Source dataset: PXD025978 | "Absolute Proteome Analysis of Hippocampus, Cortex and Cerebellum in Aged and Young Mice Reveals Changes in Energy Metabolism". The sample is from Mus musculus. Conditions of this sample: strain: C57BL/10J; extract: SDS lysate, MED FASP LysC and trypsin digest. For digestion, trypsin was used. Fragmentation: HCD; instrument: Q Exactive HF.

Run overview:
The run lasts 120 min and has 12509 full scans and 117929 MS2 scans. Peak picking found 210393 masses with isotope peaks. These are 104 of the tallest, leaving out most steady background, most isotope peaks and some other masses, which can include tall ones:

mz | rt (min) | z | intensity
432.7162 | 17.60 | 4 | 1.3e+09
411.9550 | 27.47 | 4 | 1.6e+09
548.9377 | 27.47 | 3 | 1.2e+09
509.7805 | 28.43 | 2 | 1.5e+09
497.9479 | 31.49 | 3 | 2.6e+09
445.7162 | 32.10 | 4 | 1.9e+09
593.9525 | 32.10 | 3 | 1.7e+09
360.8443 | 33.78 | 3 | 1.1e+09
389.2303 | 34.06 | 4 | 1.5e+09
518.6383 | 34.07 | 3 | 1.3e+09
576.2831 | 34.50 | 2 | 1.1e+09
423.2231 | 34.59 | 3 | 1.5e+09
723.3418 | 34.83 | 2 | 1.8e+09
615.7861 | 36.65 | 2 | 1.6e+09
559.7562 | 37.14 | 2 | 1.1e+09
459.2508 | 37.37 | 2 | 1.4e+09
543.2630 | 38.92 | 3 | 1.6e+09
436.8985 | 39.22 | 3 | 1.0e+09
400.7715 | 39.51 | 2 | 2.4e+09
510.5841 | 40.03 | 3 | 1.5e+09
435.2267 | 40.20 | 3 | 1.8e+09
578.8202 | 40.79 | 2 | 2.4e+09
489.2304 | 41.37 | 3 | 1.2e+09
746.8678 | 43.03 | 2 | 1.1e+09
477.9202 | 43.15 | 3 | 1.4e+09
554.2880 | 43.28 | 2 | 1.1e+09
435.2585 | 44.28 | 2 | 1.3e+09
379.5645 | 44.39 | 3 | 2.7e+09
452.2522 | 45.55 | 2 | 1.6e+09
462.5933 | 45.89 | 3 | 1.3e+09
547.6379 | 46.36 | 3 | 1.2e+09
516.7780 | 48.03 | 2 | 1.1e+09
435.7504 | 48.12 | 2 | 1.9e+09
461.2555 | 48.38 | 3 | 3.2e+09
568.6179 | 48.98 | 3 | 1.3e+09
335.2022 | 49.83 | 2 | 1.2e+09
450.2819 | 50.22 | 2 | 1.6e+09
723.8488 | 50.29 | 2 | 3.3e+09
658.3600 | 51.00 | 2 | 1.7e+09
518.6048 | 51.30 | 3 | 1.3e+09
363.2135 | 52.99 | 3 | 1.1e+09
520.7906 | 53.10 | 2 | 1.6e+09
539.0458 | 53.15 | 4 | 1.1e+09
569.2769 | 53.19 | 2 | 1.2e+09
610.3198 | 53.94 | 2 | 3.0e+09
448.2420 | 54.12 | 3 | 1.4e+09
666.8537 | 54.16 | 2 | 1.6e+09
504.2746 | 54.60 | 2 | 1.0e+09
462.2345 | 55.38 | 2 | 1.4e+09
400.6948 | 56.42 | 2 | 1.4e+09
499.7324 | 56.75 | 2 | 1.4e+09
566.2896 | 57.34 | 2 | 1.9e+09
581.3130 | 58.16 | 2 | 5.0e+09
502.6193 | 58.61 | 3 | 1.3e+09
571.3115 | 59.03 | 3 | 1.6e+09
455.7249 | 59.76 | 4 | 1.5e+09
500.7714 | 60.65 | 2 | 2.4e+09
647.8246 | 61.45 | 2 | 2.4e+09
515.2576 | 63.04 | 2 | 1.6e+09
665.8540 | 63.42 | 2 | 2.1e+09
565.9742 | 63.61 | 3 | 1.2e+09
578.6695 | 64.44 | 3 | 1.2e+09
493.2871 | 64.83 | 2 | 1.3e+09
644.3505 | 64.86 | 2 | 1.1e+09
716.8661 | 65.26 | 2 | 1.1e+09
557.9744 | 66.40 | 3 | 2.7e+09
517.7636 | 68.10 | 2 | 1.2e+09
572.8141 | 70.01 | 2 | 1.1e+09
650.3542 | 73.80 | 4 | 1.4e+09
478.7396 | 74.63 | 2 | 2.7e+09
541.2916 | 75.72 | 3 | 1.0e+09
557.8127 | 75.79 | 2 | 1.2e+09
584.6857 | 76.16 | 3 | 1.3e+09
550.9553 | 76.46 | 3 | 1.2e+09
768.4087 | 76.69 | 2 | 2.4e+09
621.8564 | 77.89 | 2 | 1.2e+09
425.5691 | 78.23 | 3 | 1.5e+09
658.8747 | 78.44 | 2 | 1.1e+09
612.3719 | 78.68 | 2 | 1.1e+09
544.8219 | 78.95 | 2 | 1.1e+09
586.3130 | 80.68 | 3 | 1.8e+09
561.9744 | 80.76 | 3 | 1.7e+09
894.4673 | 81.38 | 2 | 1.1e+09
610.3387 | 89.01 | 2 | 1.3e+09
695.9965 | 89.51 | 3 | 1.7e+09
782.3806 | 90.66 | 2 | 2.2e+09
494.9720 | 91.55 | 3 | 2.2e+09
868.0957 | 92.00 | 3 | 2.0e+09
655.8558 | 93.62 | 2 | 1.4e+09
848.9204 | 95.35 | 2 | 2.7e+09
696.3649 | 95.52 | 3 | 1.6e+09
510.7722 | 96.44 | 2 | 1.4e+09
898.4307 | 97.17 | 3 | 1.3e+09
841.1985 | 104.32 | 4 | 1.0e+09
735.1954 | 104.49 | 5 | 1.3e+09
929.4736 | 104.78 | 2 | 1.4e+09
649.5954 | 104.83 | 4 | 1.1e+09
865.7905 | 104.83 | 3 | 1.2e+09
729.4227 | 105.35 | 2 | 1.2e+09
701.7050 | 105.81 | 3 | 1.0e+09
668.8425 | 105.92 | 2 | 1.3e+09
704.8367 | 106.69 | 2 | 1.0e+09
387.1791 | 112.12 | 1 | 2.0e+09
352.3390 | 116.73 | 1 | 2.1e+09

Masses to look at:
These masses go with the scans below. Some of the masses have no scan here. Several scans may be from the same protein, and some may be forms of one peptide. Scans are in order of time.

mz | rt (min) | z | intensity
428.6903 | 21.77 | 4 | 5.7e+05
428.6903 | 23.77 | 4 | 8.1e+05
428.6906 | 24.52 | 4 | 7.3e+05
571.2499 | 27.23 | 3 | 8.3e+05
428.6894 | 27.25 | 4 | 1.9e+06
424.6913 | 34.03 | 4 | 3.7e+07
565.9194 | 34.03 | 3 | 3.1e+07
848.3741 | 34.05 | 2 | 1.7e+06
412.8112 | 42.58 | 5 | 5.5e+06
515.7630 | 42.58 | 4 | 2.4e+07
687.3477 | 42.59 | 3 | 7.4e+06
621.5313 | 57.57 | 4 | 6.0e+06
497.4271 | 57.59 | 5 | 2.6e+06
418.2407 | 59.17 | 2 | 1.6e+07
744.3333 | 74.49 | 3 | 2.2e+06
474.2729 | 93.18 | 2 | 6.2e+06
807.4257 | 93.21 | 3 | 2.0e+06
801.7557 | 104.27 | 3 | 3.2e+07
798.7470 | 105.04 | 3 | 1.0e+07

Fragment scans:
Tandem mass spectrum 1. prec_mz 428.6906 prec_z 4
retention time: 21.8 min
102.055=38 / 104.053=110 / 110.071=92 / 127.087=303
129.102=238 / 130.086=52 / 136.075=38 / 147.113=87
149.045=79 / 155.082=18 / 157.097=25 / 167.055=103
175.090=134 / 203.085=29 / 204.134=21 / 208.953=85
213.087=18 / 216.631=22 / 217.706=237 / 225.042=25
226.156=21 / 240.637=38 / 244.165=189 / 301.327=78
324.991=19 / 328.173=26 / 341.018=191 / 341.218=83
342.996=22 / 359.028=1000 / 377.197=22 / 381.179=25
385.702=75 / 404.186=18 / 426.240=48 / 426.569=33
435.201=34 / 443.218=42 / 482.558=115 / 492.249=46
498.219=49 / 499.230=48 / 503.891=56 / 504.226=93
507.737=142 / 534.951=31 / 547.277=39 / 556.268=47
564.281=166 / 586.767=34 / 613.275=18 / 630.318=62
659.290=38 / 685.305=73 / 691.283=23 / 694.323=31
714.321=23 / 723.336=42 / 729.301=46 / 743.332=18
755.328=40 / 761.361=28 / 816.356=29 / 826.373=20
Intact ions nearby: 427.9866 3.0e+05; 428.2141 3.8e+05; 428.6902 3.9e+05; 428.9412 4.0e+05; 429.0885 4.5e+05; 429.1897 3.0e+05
Potential peptides:
1. AMGNRPMEMM[+15.9949]DREK | 70%
2. AMGNRPMEM[+15.9949]MDREK | 15%
3. AMGNRPM[+15.9949]EMMDREK | 5%
Protein: cGMP-dependent 3',5'-cyclic phosphodiesterase (Pde2a, Q922S4)
Assigned peaks for the leading candidate: y1 (147.113) | y3++ (216.631) | y4 (547.277) | y5 (694.323) | y12++ (755.328) | y12+++ (503.891) | b2 (203.085) | y1-H2O (129.102) | y1-NH3 (130.086) | y5-CH4SO (630.318) | y6-CH4SO (761.361) | y12-CH4SO++ (723.336) | a2 (175.090) | imm. E (102.055) | imm. M (104.053) | y12+++ isotope (504.226)

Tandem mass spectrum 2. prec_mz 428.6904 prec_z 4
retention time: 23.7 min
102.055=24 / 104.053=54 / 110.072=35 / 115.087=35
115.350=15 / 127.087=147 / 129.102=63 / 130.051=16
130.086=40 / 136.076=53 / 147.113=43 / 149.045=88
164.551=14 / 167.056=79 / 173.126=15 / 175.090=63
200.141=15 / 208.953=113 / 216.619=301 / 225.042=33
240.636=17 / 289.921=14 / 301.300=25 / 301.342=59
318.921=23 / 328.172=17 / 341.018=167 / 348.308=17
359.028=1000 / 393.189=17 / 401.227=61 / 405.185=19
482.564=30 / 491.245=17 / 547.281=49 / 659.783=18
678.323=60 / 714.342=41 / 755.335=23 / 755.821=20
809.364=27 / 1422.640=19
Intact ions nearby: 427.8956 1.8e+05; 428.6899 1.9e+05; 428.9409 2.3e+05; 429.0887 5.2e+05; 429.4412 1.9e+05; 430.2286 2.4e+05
Potential peptides:
1. AMGNRPM[+15.9949]EMMDREK | 85%
2. AM[+15.9949]GNRPMEMMDREK | 5%
Protein: cGMP-dependent 3',5'-cyclic phosphodiesterase (Pde2a, Q922S4)
Assigned peaks for the leading candidate: y1 (147.113) | y4 (547.281) | y5 (678.323) | y6 (809.364) | y6++ (405.185) | y12++ (755.335) | y1-H2O (129.102) | y1-NH3 (130.086) | a2 (175.090) | imm. E (102.055) | imm. M (104.053)

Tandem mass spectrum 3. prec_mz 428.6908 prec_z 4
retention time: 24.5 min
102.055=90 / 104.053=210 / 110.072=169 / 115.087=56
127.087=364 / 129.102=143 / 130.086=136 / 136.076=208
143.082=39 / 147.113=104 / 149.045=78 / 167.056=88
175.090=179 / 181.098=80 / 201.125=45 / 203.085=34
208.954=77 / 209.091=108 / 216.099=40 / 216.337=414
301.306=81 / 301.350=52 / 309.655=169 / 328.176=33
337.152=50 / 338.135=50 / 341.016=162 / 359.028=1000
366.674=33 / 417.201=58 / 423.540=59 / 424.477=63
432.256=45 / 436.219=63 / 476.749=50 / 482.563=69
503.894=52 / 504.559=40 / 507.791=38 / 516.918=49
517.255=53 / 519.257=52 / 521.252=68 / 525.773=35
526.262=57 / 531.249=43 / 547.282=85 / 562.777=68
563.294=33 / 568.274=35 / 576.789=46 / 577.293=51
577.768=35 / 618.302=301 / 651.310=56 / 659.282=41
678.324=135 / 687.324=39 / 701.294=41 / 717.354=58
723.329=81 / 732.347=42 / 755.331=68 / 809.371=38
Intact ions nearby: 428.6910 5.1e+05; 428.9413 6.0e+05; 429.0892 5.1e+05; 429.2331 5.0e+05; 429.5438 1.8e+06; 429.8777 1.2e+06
The same precursor as scan 2. Shared peaks include that scan's y1, y4, y5, y6 and y12++.
Potential peptides:
1. AMGNRPM[+15.9949]EMMDREK | 70%
2. AMGNRPMEM[+15.9949]MDREK | 15%
Protein: cGMP-dependent 3',5'-cyclic phosphodiesterase (Pde2a, Q922S4)
Assigned peaks for the leading candidate: y1 (147.113) | y3 (432.256) | y4 (547.282) | y5 (678.324) | y6 (809.371) | y12++ (755.331) | y12+++ (503.894) | b2 (203.085) | y1-H2O (129.102) | y1-NH3 (130.086) | a2 (175.090) | imm. E (102.055) | imm. M (104.053)

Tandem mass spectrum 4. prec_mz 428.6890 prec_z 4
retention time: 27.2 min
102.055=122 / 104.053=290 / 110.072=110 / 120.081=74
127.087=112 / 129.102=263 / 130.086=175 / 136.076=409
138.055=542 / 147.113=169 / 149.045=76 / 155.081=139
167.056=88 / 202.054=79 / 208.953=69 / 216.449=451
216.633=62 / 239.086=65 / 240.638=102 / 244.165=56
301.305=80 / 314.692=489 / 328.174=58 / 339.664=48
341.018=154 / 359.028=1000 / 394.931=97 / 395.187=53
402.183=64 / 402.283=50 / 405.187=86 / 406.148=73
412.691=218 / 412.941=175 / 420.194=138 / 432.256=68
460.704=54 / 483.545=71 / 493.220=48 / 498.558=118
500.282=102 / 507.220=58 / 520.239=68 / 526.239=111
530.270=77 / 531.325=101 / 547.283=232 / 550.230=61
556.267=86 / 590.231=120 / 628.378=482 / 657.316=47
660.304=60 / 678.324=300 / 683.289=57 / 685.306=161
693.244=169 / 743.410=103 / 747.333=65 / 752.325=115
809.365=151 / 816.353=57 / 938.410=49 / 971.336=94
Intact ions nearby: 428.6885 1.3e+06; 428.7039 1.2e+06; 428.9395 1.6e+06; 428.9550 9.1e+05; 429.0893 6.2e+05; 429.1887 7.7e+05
The same precursor as scan 2, but 4 min later. A modification may sit on another residue here, which would move the fragments between the two sites. Recurring here: scan 2's y1, y4, y5, y6 and y6++.
Potential peptides:
1. AM[+15.9949]GNRPMEMMDREK | 90%
2. AMGNRPM[+15.9949]EMMDREK | 5%
Protein: cGMP-dependent 3',5'-cyclic phosphodiesterase (Pde2a, Q922S4)
Assigned peaks for the leading candidate: y1 (147.113) | y3 (432.256) | y3++ (216.633) | y4 (547.283) | y5 (678.324) | y5++ (339.664) | y6 (809.365) | y6++ (405.187) | y7 (938.410) | y12++ (747.333) | y12+++ (498.558) | y1-H2O (129.102) | y1-NH3 (130.086) | y5-H2O (660.304) | y7-H2O++ (460.704) | b2-CH4SO (155.081) | p-CH4SO++++ (412.691) | internal-GNR (328.174) | imm. E (102.055) | imm. M (104.053) | p-CH4SO++++ isotope (412.941)
Likely interfering peptide: ICRESNCYDPERVK (4+), giving y3 (402.283) | y4 (531.325) | y5 (628.378) | y6 (743.410)

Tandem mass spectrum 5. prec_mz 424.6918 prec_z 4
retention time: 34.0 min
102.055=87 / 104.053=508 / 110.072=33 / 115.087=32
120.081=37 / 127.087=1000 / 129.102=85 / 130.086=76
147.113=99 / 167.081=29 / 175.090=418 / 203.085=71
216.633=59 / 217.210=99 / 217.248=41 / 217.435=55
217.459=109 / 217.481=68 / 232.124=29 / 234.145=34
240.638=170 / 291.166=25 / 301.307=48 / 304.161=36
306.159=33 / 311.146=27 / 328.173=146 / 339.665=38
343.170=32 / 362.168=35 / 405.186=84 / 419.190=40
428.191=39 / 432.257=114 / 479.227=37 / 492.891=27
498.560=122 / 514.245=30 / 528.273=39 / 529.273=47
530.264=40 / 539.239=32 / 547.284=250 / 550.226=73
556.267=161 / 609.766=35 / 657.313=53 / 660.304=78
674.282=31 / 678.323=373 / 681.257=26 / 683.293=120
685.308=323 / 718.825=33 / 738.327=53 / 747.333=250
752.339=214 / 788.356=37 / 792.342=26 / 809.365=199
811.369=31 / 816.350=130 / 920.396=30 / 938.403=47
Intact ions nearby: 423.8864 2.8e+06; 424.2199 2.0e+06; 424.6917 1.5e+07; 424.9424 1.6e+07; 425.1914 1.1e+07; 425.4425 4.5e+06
Compared with scan 4, this peptide measures about 15.99 Da lighter. Shared peaks include scan 4's y4, y5, y5++, y6, y6++, y7, y12++ and y12+++.
Potential peptides:
1. AMGNRPMEMMDREK | 99%
Protein: cGMP-dependent 3',5'-cyclic phosphodiesterase (Pde2a, Q922S4)
Assigned peaks: y1 (147.113) | y3 (432.257) | y3++ (216.633) | y4 (547.284) | y5 (678.323) | y5++ (339.665) | y6 (809.365) | y6++ (405.186) | y7 (938.403) | y11++ (718.825) | y12++ (747.333) | y12+++ (498.560) | b2 (203.085) | y1-H2O (129.102) | y1-NH3 (130.086) | y4-H2O (529.273) | y6-NH3 (792.342) | y7-H2O (920.396) | y12-H2O++ (738.327) | a2 (175.090) | internal-GNR (328.173) | internal-RPME (514.245) | imm. E (102.055) | imm. M (104.053)

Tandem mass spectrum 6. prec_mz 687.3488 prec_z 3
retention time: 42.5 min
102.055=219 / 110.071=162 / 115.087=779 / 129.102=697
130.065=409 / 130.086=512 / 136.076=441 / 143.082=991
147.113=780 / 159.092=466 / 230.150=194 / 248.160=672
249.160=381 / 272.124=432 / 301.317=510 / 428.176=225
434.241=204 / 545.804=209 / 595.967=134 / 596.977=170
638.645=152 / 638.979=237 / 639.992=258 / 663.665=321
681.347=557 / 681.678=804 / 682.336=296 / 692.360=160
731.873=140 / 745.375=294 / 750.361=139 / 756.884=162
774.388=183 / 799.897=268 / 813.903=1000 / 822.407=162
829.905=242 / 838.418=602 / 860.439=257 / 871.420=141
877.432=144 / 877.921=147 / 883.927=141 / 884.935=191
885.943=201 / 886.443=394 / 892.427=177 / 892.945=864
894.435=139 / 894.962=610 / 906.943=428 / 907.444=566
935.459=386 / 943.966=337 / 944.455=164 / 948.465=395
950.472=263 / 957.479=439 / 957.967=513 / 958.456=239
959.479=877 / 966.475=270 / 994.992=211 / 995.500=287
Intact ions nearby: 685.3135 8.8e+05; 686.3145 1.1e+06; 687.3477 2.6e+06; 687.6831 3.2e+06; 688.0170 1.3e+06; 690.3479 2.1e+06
Potential peptides:
1. AAELYERVASNREHWTK | 99%
Protein: cGMP-dependent 3',5'-cyclic phosphodiesterase (Pde2a, Q922S4)
Assigned peaks: y1 (147.113) | y2 (248.160) | y3 (434.241) | y11++ (692.360) | y12++ (756.884) | y13++ (838.418) | y14++ (894.962) | y14+++ (596.977) | y15++ (959.479) | y15+++ (639.992) | y16++ (994.992) | y16+++ (663.665) | b2 (143.082) | b3 (272.124) | b13++ (745.375) | b14++ (813.903) | b15++ (906.943) | b16++ (957.479) | y1-H2O (129.102) | y1-NH3 (130.086) | y2-H2O (230.150) | y5-H2O (682.336) | y13-NH3++ (829.905) | y14-H2O++ (885.943) | y14-NH3++ (886.443) | y15-H2O++ (950.472) | b16-H2O++ (948.465) | a2 (115.087) | p-H2O+++ (681.347) | p-NH3+++ (681.678) | imm. E (102.055) | imm. H (110.071) | imm. Y (136.076) | imm. W (159.092) | b15++ isotope (907.444) | y16++ isotope (995.500)

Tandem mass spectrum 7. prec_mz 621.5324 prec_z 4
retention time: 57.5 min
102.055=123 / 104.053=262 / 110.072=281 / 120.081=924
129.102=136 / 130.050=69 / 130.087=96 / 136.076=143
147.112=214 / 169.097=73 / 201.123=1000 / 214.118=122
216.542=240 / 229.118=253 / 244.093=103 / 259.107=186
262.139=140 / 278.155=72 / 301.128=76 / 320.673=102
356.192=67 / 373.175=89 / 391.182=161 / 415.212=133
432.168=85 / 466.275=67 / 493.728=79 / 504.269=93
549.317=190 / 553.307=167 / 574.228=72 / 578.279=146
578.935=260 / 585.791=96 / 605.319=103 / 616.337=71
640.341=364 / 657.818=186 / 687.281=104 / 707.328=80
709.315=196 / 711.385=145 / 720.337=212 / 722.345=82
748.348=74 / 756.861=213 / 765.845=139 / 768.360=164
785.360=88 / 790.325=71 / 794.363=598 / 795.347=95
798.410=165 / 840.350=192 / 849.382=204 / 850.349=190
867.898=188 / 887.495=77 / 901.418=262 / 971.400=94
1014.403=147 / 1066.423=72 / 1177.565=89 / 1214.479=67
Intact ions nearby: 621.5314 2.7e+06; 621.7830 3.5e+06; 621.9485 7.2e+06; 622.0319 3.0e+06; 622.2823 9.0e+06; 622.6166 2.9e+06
Potential peptides:
1. VNEAQYRSHLANEMMMYHMK | 99%
Protein: cGMP-dependent 3',5'-cyclic phosphodiesterase (Pde2a, Q922S4)
Assigned peaks: y1 (147.112) | y2 (278.155) | y3 (415.212) | y4 (578.279) | y5 (709.315) | y6 (840.350) | y7 (971.400) | y9 (1214.479) | y19+++ (795.347) | b2 (214.118) | b13++ (756.861) | y1-H2O (129.102) | y1-NH3 (130.087) | b13-NH3++ (748.348) | internal-MYH (432.168) | imm. E (102.055) | imm. M (104.053) | imm. H (110.072) | imm. Y (136.076)

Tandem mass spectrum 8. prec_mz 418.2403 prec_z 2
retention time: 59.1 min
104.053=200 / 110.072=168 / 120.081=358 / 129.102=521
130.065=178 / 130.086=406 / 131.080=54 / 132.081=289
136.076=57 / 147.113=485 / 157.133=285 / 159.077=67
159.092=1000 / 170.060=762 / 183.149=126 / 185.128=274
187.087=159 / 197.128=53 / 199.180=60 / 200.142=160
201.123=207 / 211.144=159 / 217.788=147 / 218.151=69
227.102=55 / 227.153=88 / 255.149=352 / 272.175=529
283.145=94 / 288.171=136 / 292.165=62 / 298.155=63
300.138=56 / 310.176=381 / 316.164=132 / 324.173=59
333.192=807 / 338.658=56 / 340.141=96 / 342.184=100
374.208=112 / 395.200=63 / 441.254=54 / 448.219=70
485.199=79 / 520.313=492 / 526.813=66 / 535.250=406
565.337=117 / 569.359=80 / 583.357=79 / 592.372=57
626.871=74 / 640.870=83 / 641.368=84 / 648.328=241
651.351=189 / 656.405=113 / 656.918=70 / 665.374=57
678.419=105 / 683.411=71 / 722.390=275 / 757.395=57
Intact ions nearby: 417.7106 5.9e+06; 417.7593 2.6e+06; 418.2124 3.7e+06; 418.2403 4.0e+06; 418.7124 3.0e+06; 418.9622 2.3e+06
Potential peptides:
1. IAMPIYK | 99%
Protein: cGMP-dependent 3',5'-cyclic phosphodiesterase (Pde2a, Q922S4)
Assigned peaks: y1 (147.113) | y2 (310.176) | y4 (520.313) | y5 (651.351) | y6 (722.390) | b2 (185.128) | y1-H2O (129.102) | y1-NH3 (130.086) | y2-H2O (292.165) | b3-H2O (298.155) | a2 (157.133) | a3 (288.171) | internal-AMP (300.138) | internal-MPI (342.184) | internal-PIY (374.208) | imm. M (104.053) | imm. Y (136.076)

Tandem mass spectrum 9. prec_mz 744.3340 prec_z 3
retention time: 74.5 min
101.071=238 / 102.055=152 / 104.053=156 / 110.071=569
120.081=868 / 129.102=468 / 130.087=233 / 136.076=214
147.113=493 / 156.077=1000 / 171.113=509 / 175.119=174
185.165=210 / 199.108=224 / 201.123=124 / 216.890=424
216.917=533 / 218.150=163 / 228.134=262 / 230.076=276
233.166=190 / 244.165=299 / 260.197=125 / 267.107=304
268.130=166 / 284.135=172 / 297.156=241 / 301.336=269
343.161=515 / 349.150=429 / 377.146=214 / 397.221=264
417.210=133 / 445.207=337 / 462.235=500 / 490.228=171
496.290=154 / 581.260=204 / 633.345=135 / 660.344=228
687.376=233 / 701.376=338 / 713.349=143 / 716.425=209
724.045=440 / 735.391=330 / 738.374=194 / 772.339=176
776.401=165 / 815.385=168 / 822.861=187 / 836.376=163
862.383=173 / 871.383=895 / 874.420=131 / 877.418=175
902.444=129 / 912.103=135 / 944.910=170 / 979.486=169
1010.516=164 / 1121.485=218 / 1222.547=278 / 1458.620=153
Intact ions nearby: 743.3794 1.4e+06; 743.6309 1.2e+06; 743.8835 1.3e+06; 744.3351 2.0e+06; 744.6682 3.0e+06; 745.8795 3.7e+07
Potential peptides:
1. LGGDFPTSSFTDEDEHVIQH | 99%
Protein: cGMP-dependent 3',5'-cyclic phosphodiesterase (Pde2a, Q922S4)
Assigned peaks: y1 (156.077) | y2 (284.135) | y3 (397.221) | y4 (496.290) | y5 (633.345) | y7 (877.418) | y9 (1121.485) | y10 (1222.547) | y13++ (772.339) | y14++ (822.861) | y15++ (871.383) | y16++ (944.910) | b2 (171.113) | b3 (228.134) | b4 (343.161) | b5 (490.228) | b9 (862.383) | y2-NH3 (267.107) | a5 (462.235) | internal-PT (199.108) | internal-GGD (230.076) | internal-GGDF (377.146) | imm. Q (101.071) | imm. E (102.055) | imm. H (110.071) | imm. F (120.081)

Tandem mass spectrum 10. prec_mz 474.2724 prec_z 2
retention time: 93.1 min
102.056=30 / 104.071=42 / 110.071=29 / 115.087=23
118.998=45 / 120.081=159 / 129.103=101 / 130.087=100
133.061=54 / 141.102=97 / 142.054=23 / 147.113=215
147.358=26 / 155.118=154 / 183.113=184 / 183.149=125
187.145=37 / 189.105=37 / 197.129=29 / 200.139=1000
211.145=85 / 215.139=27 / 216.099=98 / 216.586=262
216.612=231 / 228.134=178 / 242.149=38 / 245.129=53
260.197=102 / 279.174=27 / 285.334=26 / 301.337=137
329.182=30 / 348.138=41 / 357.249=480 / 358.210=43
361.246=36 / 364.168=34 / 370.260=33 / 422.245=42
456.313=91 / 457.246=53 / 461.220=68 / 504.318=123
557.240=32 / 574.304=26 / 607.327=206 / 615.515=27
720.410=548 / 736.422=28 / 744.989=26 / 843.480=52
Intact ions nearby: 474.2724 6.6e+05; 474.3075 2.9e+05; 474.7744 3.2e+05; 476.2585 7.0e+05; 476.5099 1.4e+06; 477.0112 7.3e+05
Potential peptides:
1. NILCFPIK | 99%
Protein: cGMP-dependent 3',5'-cyclic phosphodiesterase (Pde2a, Q922S4)
Assigned peaks: y1 (147.113) | y2 (260.197) | y3 (357.249) | y4 (504.318) | y5 (607.327) | y6 (720.410) | b2 (228.134) | y1-H2O (129.103) | y1-NH3 (130.087) | a2 (200.139) | internal-PI-CO (183.149) | internal-PI (211.145) | internal-FP (245.129) | internal-CFP (348.138) | internal-FPI (358.210) | internal-LCF (364.168) | internal-LCFP (461.220) | imm. F (120.081)

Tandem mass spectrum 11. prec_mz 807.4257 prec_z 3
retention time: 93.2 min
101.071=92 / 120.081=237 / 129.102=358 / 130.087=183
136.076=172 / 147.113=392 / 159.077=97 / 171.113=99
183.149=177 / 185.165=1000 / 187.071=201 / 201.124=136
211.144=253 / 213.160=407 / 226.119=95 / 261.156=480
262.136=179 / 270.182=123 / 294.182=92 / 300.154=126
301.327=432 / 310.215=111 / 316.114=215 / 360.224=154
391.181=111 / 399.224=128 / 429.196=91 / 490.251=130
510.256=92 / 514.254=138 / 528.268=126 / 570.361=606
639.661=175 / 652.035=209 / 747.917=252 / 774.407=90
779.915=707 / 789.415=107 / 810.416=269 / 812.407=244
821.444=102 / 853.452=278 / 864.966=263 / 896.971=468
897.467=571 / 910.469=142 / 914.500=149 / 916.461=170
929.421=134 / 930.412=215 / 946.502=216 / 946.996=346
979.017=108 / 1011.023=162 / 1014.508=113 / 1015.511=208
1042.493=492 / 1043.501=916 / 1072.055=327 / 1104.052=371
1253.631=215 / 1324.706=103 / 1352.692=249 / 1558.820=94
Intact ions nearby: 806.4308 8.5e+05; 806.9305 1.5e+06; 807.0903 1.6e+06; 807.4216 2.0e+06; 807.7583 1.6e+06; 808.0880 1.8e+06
Potential peptides:
1. VLGEEVSFPLTM[+15.9949]GRLGQVVEDK isolated at M+1 | 95%
Protein: cGMP-dependent 3',5'-cyclic phosphodiesterase (Pde2a, Q922S4)
Assigned peaks: y1 (147.113) | y2 (262.136) | y3 (391.181) | y4 (490.251) | y7 (774.407) | y14 (1558.820) | y14++ (779.915) | y15++ (853.452) | y16++ (896.971) | y17++ (946.502) | y18++ (1011.023) | y20++ (1104.052) | b2 (213.160) | b3 (270.182) | b4 (399.224) | b5 (528.268) | y1-H2O (129.102) | y1-NH3 (130.087) | y14-CH4SO++ (747.917) | y16-CH4SO++ (864.966) | y17-CH4SO++ (914.500) | y18-CH4SO++ (979.017) | y20-CH4SO++ (1072.055) | b5-H2O (510.256) | a2 (185.165) | internal-LGE (300.154) | internal-GEE (316.114) | internal-LGEE (429.196) | imm. Q (101.071) | imm. F (120.081) | y16++ isotope (897.467) | y17++ isotope (946.996)

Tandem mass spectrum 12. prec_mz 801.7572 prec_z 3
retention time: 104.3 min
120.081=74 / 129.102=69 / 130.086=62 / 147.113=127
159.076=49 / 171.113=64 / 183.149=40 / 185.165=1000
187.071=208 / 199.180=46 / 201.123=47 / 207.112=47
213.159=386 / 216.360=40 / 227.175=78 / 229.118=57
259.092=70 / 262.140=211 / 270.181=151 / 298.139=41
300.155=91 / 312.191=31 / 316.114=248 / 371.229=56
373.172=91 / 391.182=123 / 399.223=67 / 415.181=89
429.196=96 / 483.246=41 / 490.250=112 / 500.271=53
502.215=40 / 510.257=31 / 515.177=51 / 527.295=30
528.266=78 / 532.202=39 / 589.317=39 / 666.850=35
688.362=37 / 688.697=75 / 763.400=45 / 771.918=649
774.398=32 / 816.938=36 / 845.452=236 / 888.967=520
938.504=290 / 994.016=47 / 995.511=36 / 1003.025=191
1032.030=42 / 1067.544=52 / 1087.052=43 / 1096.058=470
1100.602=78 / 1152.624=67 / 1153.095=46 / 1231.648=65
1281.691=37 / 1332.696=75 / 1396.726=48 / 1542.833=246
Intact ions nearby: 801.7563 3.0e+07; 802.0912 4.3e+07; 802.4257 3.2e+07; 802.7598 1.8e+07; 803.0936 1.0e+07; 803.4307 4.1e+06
Potential peptides:
1. VLGEEVSFPLTMGRLGQVVEDK | 99%
Protein: cGMP-dependent 3',5'-cyclic phosphodiesterase (Pde2a, Q922S4)
Assigned peaks: y1 (147.113) | y2 (262.140) | y3 (391.182) | y4 (490.250) | y5 (589.317) | y7 (774.398) | y10 (1100.602) | y11 (1231.648) | y12 (1332.696) | y12++ (666.850) | y14 (1542.833) | y14++ (771.918) | y15++ (845.452) | y16++ (888.967) | y17++ (938.504) | y18++ (1003.025) | y19++ (1067.544) | y20++ (1096.058) | b2 (213.159) | b3 (270.181) | b4 (399.223) | b5 (528.266) | y1-H2O (129.102) | y1-NH3 (130.086) | y3-H2O (373.172) | y14-NH3++ (763.400) | y18-H2O++ (994.016) | y20-H2O++ (1087.052) | b5-H2O (510.257) | a2 (185.165) | a4 (371.229) | a5 (500.271) | internal-GE-CO (159.076) | internal-LG (171.113) | internal-GE (187.071) | internal-EV-CO (201.123) | internal-EV (229.118) | internal-EE (259.092) | internal-LGE (300.155) | internal-PLT (312.191) | internal-GEE (316.114) | internal-GEEV (415.181) | internal-LGEE (429.196) | imm. F (120.081)

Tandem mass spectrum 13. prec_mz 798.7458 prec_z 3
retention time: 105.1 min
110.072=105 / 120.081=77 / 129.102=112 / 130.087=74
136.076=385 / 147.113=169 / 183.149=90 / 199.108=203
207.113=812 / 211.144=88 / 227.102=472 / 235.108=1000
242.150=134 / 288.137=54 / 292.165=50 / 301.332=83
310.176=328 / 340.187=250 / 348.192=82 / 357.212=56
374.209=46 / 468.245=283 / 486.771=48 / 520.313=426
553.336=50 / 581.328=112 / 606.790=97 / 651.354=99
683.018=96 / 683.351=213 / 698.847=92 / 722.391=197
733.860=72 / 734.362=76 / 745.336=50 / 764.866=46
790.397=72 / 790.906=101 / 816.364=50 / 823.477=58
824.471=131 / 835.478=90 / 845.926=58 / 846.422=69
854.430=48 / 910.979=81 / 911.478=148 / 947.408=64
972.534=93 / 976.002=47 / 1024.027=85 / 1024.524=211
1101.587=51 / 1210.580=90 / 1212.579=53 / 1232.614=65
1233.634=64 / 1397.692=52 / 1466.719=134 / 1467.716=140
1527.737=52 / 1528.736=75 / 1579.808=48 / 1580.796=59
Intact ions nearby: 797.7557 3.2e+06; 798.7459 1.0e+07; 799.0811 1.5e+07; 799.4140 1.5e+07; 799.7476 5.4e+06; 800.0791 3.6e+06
Relative to scan 8, this peptide measures about 1558.75 Da heavier. Recurring here: scan 8's y1, y2, y4, y5 and y6.
Potential peptides:
1. AYIPELQISFMEHIAMPIYK | 99%
Protein: cGMP-dependent 3',5'-cyclic phosphodiesterase (Pde2a, Q922S4)
Assigned peaks: y1 (147.113) | y2 (310.176) | y4 (520.313) | y5 (651.354) | y6 (722.391) | y7 (835.478) | y8 (972.534) | y8++ (486.771) | y9 (1101.587) | y10 (1232.614) | y12 (1466.719) | y12++ (733.860) | y13 (1579.808) | y13++ (790.397) | y14++ (854.430) | y15++ (910.979) | y17++ (1024.027) | y17+++ (683.018) | b2 (235.108) | b3 (348.192) | y1-H2O (129.102) | y1-NH3 (130.087) | y2-H2O (292.165) | y14-NH3++ (845.926) | b8-NH3 (911.478) | a2 (207.113) | internal-IP-CO (183.149) | internal-PE-CO (199.108) | internal-IP (211.144) | internal-PE (227.102) | internal-LQ (242.150) | internal-IPE (340.187) | internal-YIP (374.209) | internal-PELQ (468.245) | internal-PELQI (581.328) | imm. H (110.072) | imm. F (120.081) | imm. Y (136.076) | y17+++ isotope (683.351) | y12++ isotope (734.362) | y13++ isotope (790.906) | y14-NH3++ isotope (846.422) | y12 isotope (1467.716)

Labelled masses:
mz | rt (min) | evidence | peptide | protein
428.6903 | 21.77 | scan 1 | AMGNRPMEMM[+15.9949]DREK (site uncertain) | Pde2a
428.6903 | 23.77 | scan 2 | AMGNRPM[+15.9949]EMMDREK (site uncertain) | Pde2a
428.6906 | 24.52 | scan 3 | AMGNRPM[+15.9949]EMMDREK (site uncertain) | Pde2a
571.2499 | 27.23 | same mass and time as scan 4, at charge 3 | AM[+15.9949]GNRPMEMMDREK (site uncertain) | Pde2a
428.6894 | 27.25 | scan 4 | AM[+15.9949]GNRPMEMMDREK (site uncertain) | Pde2a
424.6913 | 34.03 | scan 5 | AMGNRPMEMMDREK | Pde2a
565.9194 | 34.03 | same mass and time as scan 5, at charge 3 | AMGNRPMEMMDREK | Pde2a
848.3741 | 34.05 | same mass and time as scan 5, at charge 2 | AMGNRPMEMMDREK | Pde2a
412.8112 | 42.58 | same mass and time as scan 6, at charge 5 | AAELYERVASNREHWTK | Pde2a
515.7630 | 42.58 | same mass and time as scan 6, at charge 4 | AAELYERVASNREHWTK | Pde2a
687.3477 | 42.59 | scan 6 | AAELYERVASNREHWTK | Pde2a
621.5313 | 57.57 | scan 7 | VNEAQYRSHLANEMMMYHMK | Pde2a
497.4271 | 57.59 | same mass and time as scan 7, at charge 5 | VNEAQYRSHLANEMMMYHMK | Pde2a
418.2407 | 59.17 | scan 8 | IAMPIYK | Pde2a
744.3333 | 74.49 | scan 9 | LGGDFPTSSFTDEDEHVIQH | Pde2a
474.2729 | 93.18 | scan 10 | NILCFPIK | Pde2a
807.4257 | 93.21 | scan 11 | VLGEEVSFPLTM[+15.9949]GRLGQVVEDK isolated at M+1 | Pde2a
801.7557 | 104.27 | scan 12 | VLGEEVSFPLTMGRLGQVVEDK | Pde2a
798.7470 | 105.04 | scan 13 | AYIPELQISFMEHIAMPIYK | Pde2a

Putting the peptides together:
- Scans 1, 2, 3, 4, 5, 6, 7, 8, 9, 10, 11, 12 and 13: 8 peptides of cGMP-dependent 3',5'-cyclic phosphodiesterase (Pde2a, Q922S4). These scans cover residues 277-298, 348-367, 500-507, 556-575, 838-871 and 880-896 of its 939 residues.